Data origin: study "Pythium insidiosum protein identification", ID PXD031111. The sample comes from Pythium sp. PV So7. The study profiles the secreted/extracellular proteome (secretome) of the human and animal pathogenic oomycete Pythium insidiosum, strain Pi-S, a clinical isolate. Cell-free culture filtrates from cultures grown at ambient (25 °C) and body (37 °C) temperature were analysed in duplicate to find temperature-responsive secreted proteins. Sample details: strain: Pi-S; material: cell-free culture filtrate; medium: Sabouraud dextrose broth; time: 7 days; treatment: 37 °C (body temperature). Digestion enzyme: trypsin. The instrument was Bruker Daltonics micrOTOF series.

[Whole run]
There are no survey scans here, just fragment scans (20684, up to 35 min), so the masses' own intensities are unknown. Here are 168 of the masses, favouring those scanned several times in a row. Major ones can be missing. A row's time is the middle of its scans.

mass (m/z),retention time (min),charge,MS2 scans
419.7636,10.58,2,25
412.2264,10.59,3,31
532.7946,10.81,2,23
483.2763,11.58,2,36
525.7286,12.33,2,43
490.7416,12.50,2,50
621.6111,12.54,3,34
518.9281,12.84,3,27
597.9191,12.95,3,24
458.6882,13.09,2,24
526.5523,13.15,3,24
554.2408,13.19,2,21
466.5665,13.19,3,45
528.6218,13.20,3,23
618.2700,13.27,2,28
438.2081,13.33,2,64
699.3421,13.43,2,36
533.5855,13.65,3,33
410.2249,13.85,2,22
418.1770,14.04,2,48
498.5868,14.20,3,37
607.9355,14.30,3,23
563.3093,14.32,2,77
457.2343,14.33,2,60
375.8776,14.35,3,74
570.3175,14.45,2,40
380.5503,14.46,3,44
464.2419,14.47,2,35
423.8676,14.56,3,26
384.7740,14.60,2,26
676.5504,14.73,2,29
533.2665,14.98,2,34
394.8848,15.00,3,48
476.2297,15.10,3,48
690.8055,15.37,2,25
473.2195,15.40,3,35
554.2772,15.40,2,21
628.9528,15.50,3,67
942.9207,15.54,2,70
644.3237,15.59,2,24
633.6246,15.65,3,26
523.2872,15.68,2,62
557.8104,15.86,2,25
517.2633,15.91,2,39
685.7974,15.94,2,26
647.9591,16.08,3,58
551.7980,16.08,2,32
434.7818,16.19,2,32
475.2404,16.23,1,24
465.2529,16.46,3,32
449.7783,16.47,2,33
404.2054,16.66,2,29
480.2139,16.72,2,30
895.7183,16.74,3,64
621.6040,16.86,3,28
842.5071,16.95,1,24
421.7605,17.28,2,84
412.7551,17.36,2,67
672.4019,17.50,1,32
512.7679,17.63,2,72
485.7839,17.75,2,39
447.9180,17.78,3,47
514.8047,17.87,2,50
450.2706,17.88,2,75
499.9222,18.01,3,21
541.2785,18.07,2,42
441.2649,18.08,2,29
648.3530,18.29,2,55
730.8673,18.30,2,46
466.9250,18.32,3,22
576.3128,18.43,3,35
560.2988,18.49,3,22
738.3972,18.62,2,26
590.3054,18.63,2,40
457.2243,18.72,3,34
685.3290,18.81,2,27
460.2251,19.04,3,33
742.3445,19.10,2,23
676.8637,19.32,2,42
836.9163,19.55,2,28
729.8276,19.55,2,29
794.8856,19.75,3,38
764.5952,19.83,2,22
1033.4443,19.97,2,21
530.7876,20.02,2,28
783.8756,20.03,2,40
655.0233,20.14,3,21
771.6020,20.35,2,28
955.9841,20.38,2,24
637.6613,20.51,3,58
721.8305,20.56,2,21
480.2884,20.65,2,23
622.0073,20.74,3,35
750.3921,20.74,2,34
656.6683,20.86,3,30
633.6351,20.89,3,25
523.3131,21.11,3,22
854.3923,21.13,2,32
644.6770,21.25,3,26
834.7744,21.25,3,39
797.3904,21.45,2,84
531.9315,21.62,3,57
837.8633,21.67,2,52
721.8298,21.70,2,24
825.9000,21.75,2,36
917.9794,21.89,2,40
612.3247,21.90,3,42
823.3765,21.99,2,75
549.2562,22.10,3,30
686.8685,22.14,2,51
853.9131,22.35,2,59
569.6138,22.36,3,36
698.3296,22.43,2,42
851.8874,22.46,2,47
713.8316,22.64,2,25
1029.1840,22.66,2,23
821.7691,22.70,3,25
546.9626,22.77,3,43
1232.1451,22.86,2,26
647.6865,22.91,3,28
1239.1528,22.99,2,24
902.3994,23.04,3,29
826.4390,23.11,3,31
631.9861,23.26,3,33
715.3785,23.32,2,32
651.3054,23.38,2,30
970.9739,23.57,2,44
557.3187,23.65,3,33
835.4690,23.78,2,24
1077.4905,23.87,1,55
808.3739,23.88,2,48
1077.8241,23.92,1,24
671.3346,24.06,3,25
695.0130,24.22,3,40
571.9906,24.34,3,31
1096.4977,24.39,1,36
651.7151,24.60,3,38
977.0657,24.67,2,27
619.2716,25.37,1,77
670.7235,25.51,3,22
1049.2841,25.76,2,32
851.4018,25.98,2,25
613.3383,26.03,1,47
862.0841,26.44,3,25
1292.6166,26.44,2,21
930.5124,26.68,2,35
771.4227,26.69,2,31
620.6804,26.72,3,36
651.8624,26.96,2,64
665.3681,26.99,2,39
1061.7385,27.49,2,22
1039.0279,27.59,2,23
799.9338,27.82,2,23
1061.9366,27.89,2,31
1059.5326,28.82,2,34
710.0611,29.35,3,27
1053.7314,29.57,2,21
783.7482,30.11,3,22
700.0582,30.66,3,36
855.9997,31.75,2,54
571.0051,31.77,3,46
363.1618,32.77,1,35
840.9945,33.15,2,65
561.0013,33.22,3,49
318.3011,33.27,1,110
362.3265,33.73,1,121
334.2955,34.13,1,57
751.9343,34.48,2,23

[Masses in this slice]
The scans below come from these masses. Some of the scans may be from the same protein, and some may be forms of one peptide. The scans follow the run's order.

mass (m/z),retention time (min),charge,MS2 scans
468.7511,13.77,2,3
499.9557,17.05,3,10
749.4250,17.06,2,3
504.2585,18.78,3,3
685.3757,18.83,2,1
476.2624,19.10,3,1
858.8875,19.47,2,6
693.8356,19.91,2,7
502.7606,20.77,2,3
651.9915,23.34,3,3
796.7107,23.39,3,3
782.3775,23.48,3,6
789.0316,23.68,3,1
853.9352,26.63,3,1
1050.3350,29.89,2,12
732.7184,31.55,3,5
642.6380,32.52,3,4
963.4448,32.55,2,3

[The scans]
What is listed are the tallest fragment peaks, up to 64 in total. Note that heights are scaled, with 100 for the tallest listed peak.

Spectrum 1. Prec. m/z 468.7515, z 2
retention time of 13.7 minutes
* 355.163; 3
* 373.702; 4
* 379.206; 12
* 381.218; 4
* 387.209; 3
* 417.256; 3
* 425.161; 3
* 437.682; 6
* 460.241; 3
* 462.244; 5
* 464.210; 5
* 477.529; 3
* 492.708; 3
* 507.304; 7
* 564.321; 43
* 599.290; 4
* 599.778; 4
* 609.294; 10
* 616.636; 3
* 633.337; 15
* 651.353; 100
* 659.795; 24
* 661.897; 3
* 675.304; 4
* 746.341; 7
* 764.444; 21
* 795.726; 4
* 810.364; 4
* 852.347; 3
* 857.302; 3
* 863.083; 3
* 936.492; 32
Candidate sequences:
#1 GDLSGKFGR: 95%
Source protein: Uncharacterized protein (P43SY_002057, A0AAD5LVZ5, Pythium insidiosum)
Peaks accounted for: 379.206 = y3 | 507.304 = y4 | 564.321 = y5 | 651.353 = y6 | 764.444 = y7 | 633.337 = y6-H2O | 355.163 = b4-H2O

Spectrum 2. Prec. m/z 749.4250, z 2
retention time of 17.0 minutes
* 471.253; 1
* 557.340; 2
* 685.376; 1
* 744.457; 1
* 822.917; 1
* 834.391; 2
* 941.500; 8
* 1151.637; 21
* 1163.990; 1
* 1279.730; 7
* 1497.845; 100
Candidate sequences:
#1 AFKPLPSPDELRK: 90%
Source protein: Uncharacterized protein (P43SY_010798, A0AAD5LQD8, Pythium insidiosum)
Peaks accounted for: 941.500 = y8 | 471.253 = y8++ | 1151.637 = y10 | 1279.730 = y11 | 557.340 = b5

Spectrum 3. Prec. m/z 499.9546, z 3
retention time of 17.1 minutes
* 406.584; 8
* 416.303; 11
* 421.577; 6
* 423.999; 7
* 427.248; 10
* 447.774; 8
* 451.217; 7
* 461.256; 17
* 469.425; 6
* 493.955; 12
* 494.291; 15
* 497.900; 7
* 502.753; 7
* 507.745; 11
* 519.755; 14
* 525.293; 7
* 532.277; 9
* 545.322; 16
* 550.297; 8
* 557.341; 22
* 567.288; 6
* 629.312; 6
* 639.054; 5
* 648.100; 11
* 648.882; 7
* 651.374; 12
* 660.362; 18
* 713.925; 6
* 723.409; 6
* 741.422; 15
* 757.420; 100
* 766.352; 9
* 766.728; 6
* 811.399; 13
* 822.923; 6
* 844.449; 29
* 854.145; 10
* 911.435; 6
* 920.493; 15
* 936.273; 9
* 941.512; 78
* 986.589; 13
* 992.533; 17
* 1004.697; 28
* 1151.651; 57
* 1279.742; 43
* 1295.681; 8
Same neutral mass as scan 2, at another charge and at about the same time. Recurring here: that scan's b5, y8, y10 and y11.
Candidate sequences:
#1 AFKPLPSPDELRK: 99%
Source protein: Uncharacterized protein (P43SY_010798, A0AAD5LQD8, Pythium insidiosum)
Peaks accounted for: 416.303 = y3 | 660.362 = y5 | 757.420 = y6 | 844.449 = y7 | 941.512 = y8 | 1151.651 = y10 | 1279.742 = y11 | 427.248 = y11+++ | 557.341 = b5 | 741.422 = b7 | 723.409 = b7-H2O | 493.955 = precursor-H2O+++ | 494.291 = precursor-H2O+++ isotope

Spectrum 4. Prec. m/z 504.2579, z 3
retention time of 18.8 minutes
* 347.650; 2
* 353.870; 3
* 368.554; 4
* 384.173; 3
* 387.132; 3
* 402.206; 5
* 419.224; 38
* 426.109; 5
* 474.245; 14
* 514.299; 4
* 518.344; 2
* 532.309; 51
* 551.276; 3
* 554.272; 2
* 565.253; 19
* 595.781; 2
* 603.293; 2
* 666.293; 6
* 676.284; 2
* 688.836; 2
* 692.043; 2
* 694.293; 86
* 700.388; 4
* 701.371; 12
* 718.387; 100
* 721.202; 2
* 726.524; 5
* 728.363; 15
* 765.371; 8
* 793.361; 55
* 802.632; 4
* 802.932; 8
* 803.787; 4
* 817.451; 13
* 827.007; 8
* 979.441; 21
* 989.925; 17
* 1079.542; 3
Candidate sequences:
#1 HIGPC[+57.0215]EVWLGNTK: 90%
Source protein: Chitin-binding type-4 domain-containing protein (P43SY_011244, A0AAD5L643, Pythium insidiosum)
Peaks accounted for: 419.224 = y4 | 532.309 = y5 | 718.387 = y6 | 817.451 = y7 | 565.253 = b5 | 694.293 = b6 | 347.650 = b6++ | 793.361 = b7 | 979.441 = b8 | 514.299 = y5-H2O | 676.284 = b6-H2O | 765.371 = a7 | 387.132 = internal-PC[+57.0215]E

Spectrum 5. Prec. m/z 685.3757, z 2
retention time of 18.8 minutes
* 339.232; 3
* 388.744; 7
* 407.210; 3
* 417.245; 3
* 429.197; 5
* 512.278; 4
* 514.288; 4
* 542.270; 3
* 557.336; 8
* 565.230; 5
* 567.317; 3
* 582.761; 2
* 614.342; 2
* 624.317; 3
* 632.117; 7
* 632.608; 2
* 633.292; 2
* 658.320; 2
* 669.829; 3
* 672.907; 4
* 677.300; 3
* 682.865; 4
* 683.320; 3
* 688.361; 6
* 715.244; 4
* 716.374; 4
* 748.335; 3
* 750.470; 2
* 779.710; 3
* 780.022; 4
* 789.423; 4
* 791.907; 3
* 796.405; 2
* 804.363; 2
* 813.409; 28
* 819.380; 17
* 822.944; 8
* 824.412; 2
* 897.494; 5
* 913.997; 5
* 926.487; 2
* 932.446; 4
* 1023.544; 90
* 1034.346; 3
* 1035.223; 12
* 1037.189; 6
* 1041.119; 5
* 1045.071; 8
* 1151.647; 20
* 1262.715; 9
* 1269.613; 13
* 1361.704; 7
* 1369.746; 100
Against scan 2, this peptide measures about 128.10 Da lighter. The peaks in common include scan 2's b5. Shifted by that mass, divided by the ion's charge: scan 2's y8 to 813.409 (y7 here), y8++ to 407.210 (y7++ here), y10 to 1023.544 (y9 here), y11 to 1151.647 (y10 here).
Candidate sequences:
#1 AFKPLPSPDELR: 90%
Source protein: Uncharacterized protein (P43SY_010798, A0AAD5LQD8, Pythium insidiosum)
Peaks accounted for: 417.245 = y3 | 813.409 = y7 | 407.210 = y7++ | 926.487 = y8 | 1023.544 = y9 | 512.278 = y9++ | 1151.647 = y10 | 557.336 = b5 | 567.317 = y10-H2O++ | 1369.746 = precursor

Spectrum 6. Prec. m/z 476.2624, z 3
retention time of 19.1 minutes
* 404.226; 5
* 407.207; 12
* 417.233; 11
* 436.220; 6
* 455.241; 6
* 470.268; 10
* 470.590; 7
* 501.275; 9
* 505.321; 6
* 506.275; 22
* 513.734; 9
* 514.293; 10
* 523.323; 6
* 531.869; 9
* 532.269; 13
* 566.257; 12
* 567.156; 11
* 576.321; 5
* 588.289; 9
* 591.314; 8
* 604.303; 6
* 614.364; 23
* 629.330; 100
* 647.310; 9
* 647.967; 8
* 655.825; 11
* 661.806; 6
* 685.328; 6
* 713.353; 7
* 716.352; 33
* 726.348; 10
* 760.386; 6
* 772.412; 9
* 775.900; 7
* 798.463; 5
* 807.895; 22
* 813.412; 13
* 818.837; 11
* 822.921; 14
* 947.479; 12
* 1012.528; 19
Relative to scan 5, the neutral mass is about 57.03 Da heavier. Recurring here: that scan's y7 and y7++. Moved by the same mass: scan 5's b5 to 614.364.
Candidate sequences:
#1 [+57.0215]-AFKPLPSPDELR: 65%
Source protein: Uncharacterized protein (P43SY_010798, A0AAD5LQD8, Pythium insidiosum), if the peptide is right
Peaks accounted for: 532.269 = y4 | 629.330 = y5 | 716.352 = y6 | 813.412 = y7 | 407.207 = y7++ | 576.321 = y10++ | 404.226 = b3 | 501.275 = b4 | 614.364 = b5 | 455.241 = y8-NH3++ | 470.590 = precursor-NH3+++

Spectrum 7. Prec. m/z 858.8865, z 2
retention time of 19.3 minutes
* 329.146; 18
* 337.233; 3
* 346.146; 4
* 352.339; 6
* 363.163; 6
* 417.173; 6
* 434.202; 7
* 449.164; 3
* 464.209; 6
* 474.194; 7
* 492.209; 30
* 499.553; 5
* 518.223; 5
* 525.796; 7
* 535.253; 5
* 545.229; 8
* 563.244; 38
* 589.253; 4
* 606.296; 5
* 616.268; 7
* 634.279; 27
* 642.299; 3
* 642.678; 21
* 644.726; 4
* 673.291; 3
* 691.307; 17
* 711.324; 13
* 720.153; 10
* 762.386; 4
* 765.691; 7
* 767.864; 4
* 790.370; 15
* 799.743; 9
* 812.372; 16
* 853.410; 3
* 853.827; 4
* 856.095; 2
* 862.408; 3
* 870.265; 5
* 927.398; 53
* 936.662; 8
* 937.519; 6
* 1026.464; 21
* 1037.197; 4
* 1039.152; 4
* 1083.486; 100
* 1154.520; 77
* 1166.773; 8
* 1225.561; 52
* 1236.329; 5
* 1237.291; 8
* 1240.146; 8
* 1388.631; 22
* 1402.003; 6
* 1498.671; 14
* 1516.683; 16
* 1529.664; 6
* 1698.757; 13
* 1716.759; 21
Candidate sequences: unidentified

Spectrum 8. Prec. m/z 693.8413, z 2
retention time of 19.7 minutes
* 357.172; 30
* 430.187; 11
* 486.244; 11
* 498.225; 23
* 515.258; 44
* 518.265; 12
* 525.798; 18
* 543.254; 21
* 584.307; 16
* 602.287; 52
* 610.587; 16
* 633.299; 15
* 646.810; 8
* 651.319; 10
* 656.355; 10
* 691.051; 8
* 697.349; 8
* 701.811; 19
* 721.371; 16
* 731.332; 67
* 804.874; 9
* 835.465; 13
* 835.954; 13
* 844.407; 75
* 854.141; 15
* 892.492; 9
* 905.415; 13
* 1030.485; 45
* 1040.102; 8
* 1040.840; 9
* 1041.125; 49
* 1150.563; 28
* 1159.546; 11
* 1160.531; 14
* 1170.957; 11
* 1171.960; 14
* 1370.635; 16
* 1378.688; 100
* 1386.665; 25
Candidate sequences:
#1 INEWLESPDAGR: 99%
Source protein: glucan endo-1,3-beta-D-glucosidase (P43SY_012118, A0AAD5LTQ3, Pythium insidiosum)
Peaks accounted for: 515.258 = y5 | 602.287 = y6 | 731.332 = y7 | 844.407 = y8 | 1030.485 = y9 | 1159.546 = y10 | 357.172 = b3 | 543.254 = b4 | 498.225 = y5-NH3 | 1386.665 = precursor

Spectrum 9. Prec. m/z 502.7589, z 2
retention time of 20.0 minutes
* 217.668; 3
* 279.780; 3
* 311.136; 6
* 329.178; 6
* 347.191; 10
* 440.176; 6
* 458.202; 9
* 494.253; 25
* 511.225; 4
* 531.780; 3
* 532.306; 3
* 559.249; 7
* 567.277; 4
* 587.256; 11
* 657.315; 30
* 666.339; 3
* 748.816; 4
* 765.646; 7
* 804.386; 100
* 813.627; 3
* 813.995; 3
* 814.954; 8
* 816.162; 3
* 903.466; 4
Candidate sequences: not identified

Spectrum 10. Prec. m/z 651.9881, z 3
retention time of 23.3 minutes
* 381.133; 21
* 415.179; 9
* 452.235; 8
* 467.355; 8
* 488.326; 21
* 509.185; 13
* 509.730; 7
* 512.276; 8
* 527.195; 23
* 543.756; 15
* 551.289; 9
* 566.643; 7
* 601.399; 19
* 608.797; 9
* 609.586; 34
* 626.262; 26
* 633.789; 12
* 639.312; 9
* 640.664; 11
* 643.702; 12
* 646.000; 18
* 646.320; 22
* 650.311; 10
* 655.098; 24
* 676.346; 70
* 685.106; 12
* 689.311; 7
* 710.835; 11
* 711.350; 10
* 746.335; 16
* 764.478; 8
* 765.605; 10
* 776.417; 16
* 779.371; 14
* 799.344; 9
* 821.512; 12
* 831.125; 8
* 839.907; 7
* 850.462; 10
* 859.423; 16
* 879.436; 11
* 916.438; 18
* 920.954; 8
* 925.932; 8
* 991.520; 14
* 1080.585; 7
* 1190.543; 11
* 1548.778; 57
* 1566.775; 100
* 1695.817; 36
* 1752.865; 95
Candidate sequences:
#1 NSWGDKWGSDGYILLSR: 70%
Source protein: Peptidase C1A papain C-terminal domain-containing protein (P43SY_010422, A0AAD5Q2E8, Pythium insidiosum), if the peptide is right
Peaks accounted for: 488.326 = y4 | 601.399 = y5 | 764.478 = y6 | 512.276 = y9++ | 1080.585 = y10 | 1566.775 = y14 | 1752.865 = y15 | 509.730 = b9++ | 1548.778 = y14-H2O | 646.000 = precursor-H2O+++ | 646.320 = precursor-NH3+++

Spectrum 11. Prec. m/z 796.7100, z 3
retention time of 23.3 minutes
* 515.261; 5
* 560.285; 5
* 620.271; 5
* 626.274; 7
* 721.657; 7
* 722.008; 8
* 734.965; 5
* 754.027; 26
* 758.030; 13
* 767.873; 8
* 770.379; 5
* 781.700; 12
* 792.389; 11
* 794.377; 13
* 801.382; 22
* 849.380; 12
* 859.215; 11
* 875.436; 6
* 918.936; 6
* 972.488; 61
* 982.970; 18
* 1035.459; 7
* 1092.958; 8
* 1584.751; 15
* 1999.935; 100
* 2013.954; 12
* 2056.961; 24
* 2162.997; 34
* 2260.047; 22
Candidate sequences: unassigned

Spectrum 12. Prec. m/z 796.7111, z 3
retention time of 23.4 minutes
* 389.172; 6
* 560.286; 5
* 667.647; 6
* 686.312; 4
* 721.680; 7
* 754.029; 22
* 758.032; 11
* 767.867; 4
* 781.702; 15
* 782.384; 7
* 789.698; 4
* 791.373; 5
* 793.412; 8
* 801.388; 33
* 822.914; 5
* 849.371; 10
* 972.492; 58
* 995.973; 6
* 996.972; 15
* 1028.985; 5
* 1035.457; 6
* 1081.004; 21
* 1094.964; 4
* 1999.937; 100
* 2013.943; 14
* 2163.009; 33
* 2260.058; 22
Candidate sequences:
#1 [+57.0215]-APYPEAYWFSFPNTC[+57.0215]PQKK: 30%
Source protein: Uncharacterized protein (P43SY_010798, A0AAD5LQD8, Pythium insidiosum), if the peptide is right
Peaks accounted for: 972.492 = y8 | 560.286 = y9++ | 1999.937 = y16 | 2163.009 = y17 | 2260.058 = y18 | 686.312 = b6 | 849.371 = b7 | 1035.457 = b8

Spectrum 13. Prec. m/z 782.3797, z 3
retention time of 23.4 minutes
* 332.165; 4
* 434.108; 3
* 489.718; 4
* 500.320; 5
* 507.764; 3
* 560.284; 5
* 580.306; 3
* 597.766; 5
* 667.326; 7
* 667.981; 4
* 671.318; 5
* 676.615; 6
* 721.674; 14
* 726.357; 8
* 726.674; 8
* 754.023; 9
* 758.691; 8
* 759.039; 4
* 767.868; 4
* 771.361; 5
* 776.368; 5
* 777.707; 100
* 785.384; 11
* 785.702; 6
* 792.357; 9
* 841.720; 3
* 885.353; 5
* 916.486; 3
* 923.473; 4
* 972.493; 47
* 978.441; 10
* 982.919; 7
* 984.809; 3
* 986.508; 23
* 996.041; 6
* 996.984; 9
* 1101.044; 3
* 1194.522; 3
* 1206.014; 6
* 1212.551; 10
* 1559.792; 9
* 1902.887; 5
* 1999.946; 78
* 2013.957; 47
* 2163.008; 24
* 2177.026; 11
Candidate sequences:
#1 APYPEAYWFSFPNTC[+71.0371]PQKK: 35%
Source protein: Uncharacterized protein (P43SY_010798, A0AAD5LQD8, Pythium insidiosum), if the peptide is right
Peaks accounted for: 500.320 = y4 | 986.508 = y8 | 2013.957 = y16 | 2177.026 = y17 | 332.165 = b3 | 792.357 = b7 | 978.441 = b8 | 1212.551 = b10 | 1194.522 = b10-H2O | 776.368 = precursor-H2O+++

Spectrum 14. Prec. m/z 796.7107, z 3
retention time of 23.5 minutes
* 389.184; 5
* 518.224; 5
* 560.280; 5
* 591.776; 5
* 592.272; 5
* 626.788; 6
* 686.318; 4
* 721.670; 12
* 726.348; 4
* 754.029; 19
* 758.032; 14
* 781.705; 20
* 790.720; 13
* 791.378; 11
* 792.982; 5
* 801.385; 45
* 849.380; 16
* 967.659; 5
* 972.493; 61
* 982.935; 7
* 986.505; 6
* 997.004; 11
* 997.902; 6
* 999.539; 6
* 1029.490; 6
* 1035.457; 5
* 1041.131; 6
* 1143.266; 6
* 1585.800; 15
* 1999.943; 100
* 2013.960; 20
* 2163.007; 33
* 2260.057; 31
Candidate sequences:
#1 [+57.0215]-APYPEAYWFSFPNTC[+57.0215]PQKK: 40%
Source protein: Uncharacterized protein (P43SY_010798, A0AAD5LQD8, Pythium insidiosum), if the peptide is right
Peaks accounted for: 972.493 = y8 | 560.280 = y9++ | 1999.943 = y16 | 2163.007 = y17 | 721.670 = y17+++ | 2260.057 = y18 | 754.029 = y18+++ | 389.184 = b3 | 686.318 = b6 | 849.380 = b7 | 1035.457 = b8

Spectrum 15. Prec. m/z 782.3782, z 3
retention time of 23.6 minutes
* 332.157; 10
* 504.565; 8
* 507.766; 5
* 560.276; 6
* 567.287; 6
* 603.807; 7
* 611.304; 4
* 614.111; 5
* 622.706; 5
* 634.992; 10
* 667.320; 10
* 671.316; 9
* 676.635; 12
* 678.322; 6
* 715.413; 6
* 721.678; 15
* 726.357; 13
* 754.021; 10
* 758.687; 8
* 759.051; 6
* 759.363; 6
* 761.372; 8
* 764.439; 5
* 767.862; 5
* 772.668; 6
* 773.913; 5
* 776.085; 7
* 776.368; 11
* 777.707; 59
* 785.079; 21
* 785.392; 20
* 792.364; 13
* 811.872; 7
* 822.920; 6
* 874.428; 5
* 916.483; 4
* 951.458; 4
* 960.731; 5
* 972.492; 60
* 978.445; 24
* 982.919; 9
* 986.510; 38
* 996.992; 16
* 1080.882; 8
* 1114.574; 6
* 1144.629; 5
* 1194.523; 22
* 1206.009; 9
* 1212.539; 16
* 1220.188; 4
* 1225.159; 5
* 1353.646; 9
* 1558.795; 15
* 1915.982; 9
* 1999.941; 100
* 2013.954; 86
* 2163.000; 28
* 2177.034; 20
Candidate sequences:
#1 APYPEAYWFSFPNTC[+57.0215]PQK[+14.0157]K: 30%
Source protein: Uncharacterized protein (P43SY_010798, A0AAD5LQD8, Pythium insidiosum), if the peptide is right
Peaks accounted for: 986.510 = y8 | 567.287 = y9++ | 2013.954 = y16 | 2177.034 = y17 | 332.157 = b3 | 792.364 = b7 | 978.445 = b8 | 1212.539 = b10 | 1194.523 = b10-H2O | 776.368 = precursor-H2O+++

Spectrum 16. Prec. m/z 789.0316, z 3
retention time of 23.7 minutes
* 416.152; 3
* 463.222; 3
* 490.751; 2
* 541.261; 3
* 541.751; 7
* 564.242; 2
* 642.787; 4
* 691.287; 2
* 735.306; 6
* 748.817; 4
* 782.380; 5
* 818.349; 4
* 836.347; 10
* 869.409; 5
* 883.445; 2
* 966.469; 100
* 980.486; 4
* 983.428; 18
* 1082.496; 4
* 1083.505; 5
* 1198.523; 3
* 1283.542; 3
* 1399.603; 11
Candidate sequences: not identified

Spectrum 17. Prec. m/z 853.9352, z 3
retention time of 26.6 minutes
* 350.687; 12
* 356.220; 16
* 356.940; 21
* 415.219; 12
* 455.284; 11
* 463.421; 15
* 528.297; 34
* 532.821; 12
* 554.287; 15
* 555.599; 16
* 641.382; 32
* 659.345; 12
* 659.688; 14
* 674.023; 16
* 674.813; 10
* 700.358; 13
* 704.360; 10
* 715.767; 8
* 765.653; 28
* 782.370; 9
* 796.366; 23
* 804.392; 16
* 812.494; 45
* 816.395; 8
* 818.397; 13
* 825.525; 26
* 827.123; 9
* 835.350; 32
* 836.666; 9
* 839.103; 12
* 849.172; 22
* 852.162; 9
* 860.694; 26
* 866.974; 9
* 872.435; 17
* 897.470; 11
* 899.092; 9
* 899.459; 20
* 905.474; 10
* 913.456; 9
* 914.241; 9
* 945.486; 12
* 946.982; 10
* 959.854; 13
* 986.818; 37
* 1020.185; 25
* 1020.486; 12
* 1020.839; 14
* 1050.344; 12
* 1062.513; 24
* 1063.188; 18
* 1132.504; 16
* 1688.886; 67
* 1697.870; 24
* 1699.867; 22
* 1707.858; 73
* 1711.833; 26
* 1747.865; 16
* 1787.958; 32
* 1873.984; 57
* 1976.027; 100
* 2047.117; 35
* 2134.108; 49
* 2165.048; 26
Candidate sequences: no reliable match

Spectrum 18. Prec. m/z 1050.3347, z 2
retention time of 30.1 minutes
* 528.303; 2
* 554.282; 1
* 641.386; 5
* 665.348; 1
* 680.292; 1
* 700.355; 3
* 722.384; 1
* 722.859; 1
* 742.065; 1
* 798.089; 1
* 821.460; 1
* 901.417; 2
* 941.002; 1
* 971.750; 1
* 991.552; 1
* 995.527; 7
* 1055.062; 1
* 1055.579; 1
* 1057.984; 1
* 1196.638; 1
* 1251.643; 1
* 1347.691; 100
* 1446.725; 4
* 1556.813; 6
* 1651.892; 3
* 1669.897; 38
Candidate sequences: not identified

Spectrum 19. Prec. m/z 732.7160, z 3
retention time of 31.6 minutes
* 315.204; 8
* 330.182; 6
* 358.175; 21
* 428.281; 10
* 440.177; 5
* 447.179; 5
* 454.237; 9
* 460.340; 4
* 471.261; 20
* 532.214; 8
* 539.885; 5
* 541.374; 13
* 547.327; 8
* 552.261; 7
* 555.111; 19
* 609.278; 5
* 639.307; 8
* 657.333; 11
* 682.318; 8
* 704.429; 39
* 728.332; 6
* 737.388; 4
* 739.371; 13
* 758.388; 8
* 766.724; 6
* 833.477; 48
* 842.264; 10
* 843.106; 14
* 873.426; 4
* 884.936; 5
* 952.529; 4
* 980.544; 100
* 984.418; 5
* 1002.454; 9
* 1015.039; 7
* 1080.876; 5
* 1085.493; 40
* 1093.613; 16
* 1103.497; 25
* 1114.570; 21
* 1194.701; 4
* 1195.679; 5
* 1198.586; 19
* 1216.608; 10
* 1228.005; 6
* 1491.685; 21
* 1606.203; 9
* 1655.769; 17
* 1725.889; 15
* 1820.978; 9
Candidate sequences:
#1 NSGVIWTDETLFEYLLAPK: 85%
#2 NSGVIWTEDTLFEYLLAPK: 15%
The evidence is split between these peptides.
Source protein: Cytochrome c domain-containing protein (P43SY_006607, A0AAD5Q591, Pythium insidiosum)
Fragments explained for the first candidate: 315.204 = y3 | 428.281 = y4 | 541.374 = y5 | 704.429 = y6 | 833.477 = y7 | 980.544 = y8 | 1093.613 = y9 | 547.327 = y9++ | 1725.889 = y14 | 358.175 = b4 | 471.261 = b5 | 657.333 = b6 | 758.388 = b7 | 873.426 = b8 | 1002.454 = b9 | 1103.497 = b10 | 1216.608 = b11 | 1655.769 = b14 | 1820.978 = y15-H2O | 454.237 = b5-NH3 | 1085.493 = b10-H2O | 1198.586 = b11-H2O

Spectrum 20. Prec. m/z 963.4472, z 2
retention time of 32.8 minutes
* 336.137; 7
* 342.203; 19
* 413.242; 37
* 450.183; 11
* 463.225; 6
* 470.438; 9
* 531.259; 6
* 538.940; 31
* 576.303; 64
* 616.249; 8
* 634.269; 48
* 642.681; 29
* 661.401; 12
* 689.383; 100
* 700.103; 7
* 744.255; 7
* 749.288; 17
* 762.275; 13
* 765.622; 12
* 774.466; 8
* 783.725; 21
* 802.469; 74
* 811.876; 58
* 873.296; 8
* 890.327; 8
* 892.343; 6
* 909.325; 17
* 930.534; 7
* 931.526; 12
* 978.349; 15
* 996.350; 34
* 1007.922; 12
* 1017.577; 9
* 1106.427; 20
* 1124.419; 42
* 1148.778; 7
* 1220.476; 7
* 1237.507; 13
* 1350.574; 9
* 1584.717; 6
Candidate sequences:
#1 DLIAYLIQSC[+57.0215]DPSNTSE: 99%
Source protein: Cytochrome c domain-containing protein (P43SY_006607, A0AAD5Q591, Pythium insidiosum)
Peaks accounted for: 336.137 = y3 | 450.183 = y4 | 634.269 = y6 | 749.288 = y7 | 909.325 = y8 | 996.350 = y9 | 1124.419 = y10 | 1237.507 = y11 | 1350.574 = y12 | 342.203 = b3 | 413.242 = b4 | 576.303 = b5 | 689.383 = b6 | 802.469 = b7 | 930.534 = b8 | 1017.577 = b9 | 616.249 = y6-H2O | 978.349 = y9-H2O | 1106.427 = y10-H2O | 1220.476 = y11-NH3

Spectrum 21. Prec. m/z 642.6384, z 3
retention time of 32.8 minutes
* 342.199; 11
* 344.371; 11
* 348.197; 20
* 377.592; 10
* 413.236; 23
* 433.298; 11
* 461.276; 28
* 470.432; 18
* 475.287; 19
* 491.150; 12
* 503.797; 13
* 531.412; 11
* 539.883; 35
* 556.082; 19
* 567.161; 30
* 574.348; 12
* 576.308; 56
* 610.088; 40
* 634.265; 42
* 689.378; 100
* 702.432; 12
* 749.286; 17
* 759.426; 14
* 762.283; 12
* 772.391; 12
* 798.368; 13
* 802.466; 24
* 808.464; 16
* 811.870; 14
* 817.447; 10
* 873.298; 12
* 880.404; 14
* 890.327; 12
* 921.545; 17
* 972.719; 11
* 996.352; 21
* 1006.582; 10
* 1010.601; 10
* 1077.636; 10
Same neutral mass as scan 20, at another charge and at about the same time. Shared peaks include that scan's b3, b4, b5, b6, b7, y6, y7 and y9.
Candidate sequences:
#1 DLIAYLIQSC[+57.0215]DPSNTSE: 99%
Source protein: Cytochrome c domain-containing protein (P43SY_006607, A0AAD5Q591, Pythium insidiosum)
Peaks accounted for: 634.265 = y6 | 749.286 = y7 | 996.352 = y9 | 342.199 = b3 | 413.236 = b4 | 576.308 = b5 | 689.378 = b6 | 802.466 = b7 | 491.150 = internal-QSC[+57.0215]D

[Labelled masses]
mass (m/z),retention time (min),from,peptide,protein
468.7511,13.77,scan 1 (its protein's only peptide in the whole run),GDLSGKFGR,Uncharacterized protein (A0AAD5LVZ5) (rests on one peptide)
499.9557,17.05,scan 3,AFKPLPSPDELRK,Uncharacterized protein (A0AAD5LQD8)
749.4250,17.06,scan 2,AFKPLPSPDELRK,Uncharacterized protein (A0AAD5LQD8)
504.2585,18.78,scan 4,HIGPC[+57.0215]EVWLGNTK,Chitin-binding type-4 domain-containing protein (A0AAD5L643)
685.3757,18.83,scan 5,AFKPLPSPDELR,Uncharacterized protein (A0AAD5LQD8)
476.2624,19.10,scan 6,[+57.0215]-AFKPLPSPDELR (uncertain),"Uncharacterized protein (A0AAD5LQD8), if the peptide is right"
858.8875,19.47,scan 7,unassigned,-
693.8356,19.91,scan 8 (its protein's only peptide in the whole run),INEWLESPDAGR,"glucan endo-1,3-beta-D-glucosidase (A0AAD5LTQ3) (rests on one peptide)"
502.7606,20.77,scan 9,unassigned,-
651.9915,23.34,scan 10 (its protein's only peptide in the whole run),NSWGDKWGSDGYILLSR (uncertain),"Peptidase C1A papain C-terminal domain-containing protein (A0AAD5Q2E8), if the peptide is right (rests on one peptide)"
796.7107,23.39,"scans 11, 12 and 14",[+57.0215]-APYPEAYWFSFPNTC[+57.0215]PQKK (only a guess),"Uncharacterized protein (A0AAD5LQD8), if the peptide is right"
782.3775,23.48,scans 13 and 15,APYPEAYWFSFPNTC[+71.0371]PQKK (only a guess),"Uncharacterized protein (A0AAD5LQD8), if the peptide is right"
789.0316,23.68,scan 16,unassigned,-
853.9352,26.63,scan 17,unassigned,-
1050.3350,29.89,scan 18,unassigned,-
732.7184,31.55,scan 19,NSGVIWTDETLFEYLLAPK,Cytochrome c domain-containing protein (A0AAD5Q591)
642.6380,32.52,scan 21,DLIAYLIQSC[+57.0215]DPSNTSE,Cytochrome c domain-containing protein (A0AAD5Q591)
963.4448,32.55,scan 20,DLIAYLIQSC[+57.0215]DPSNTSE,Cytochrome c domain-containing protein (A0AAD5Q591)

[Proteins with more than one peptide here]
- Scans 2, 3 and 5: 2 peptides of Uncharacterized protein (P43SY_010798, A0AAD5LQD8, Pythium insidiosum). These scans cover residues 170-182 of its 193 residues. Scans 6, 12, 13, 14 and 15 may belong here too.
- Scans 19, 20 and 21: 2 peptides of Cytochrome c domain-containing protein (P43SY_006607, A0AAD5Q591, Pythium insidiosum). These scans cover residues 61-79 and 100-116 of its 116 residues.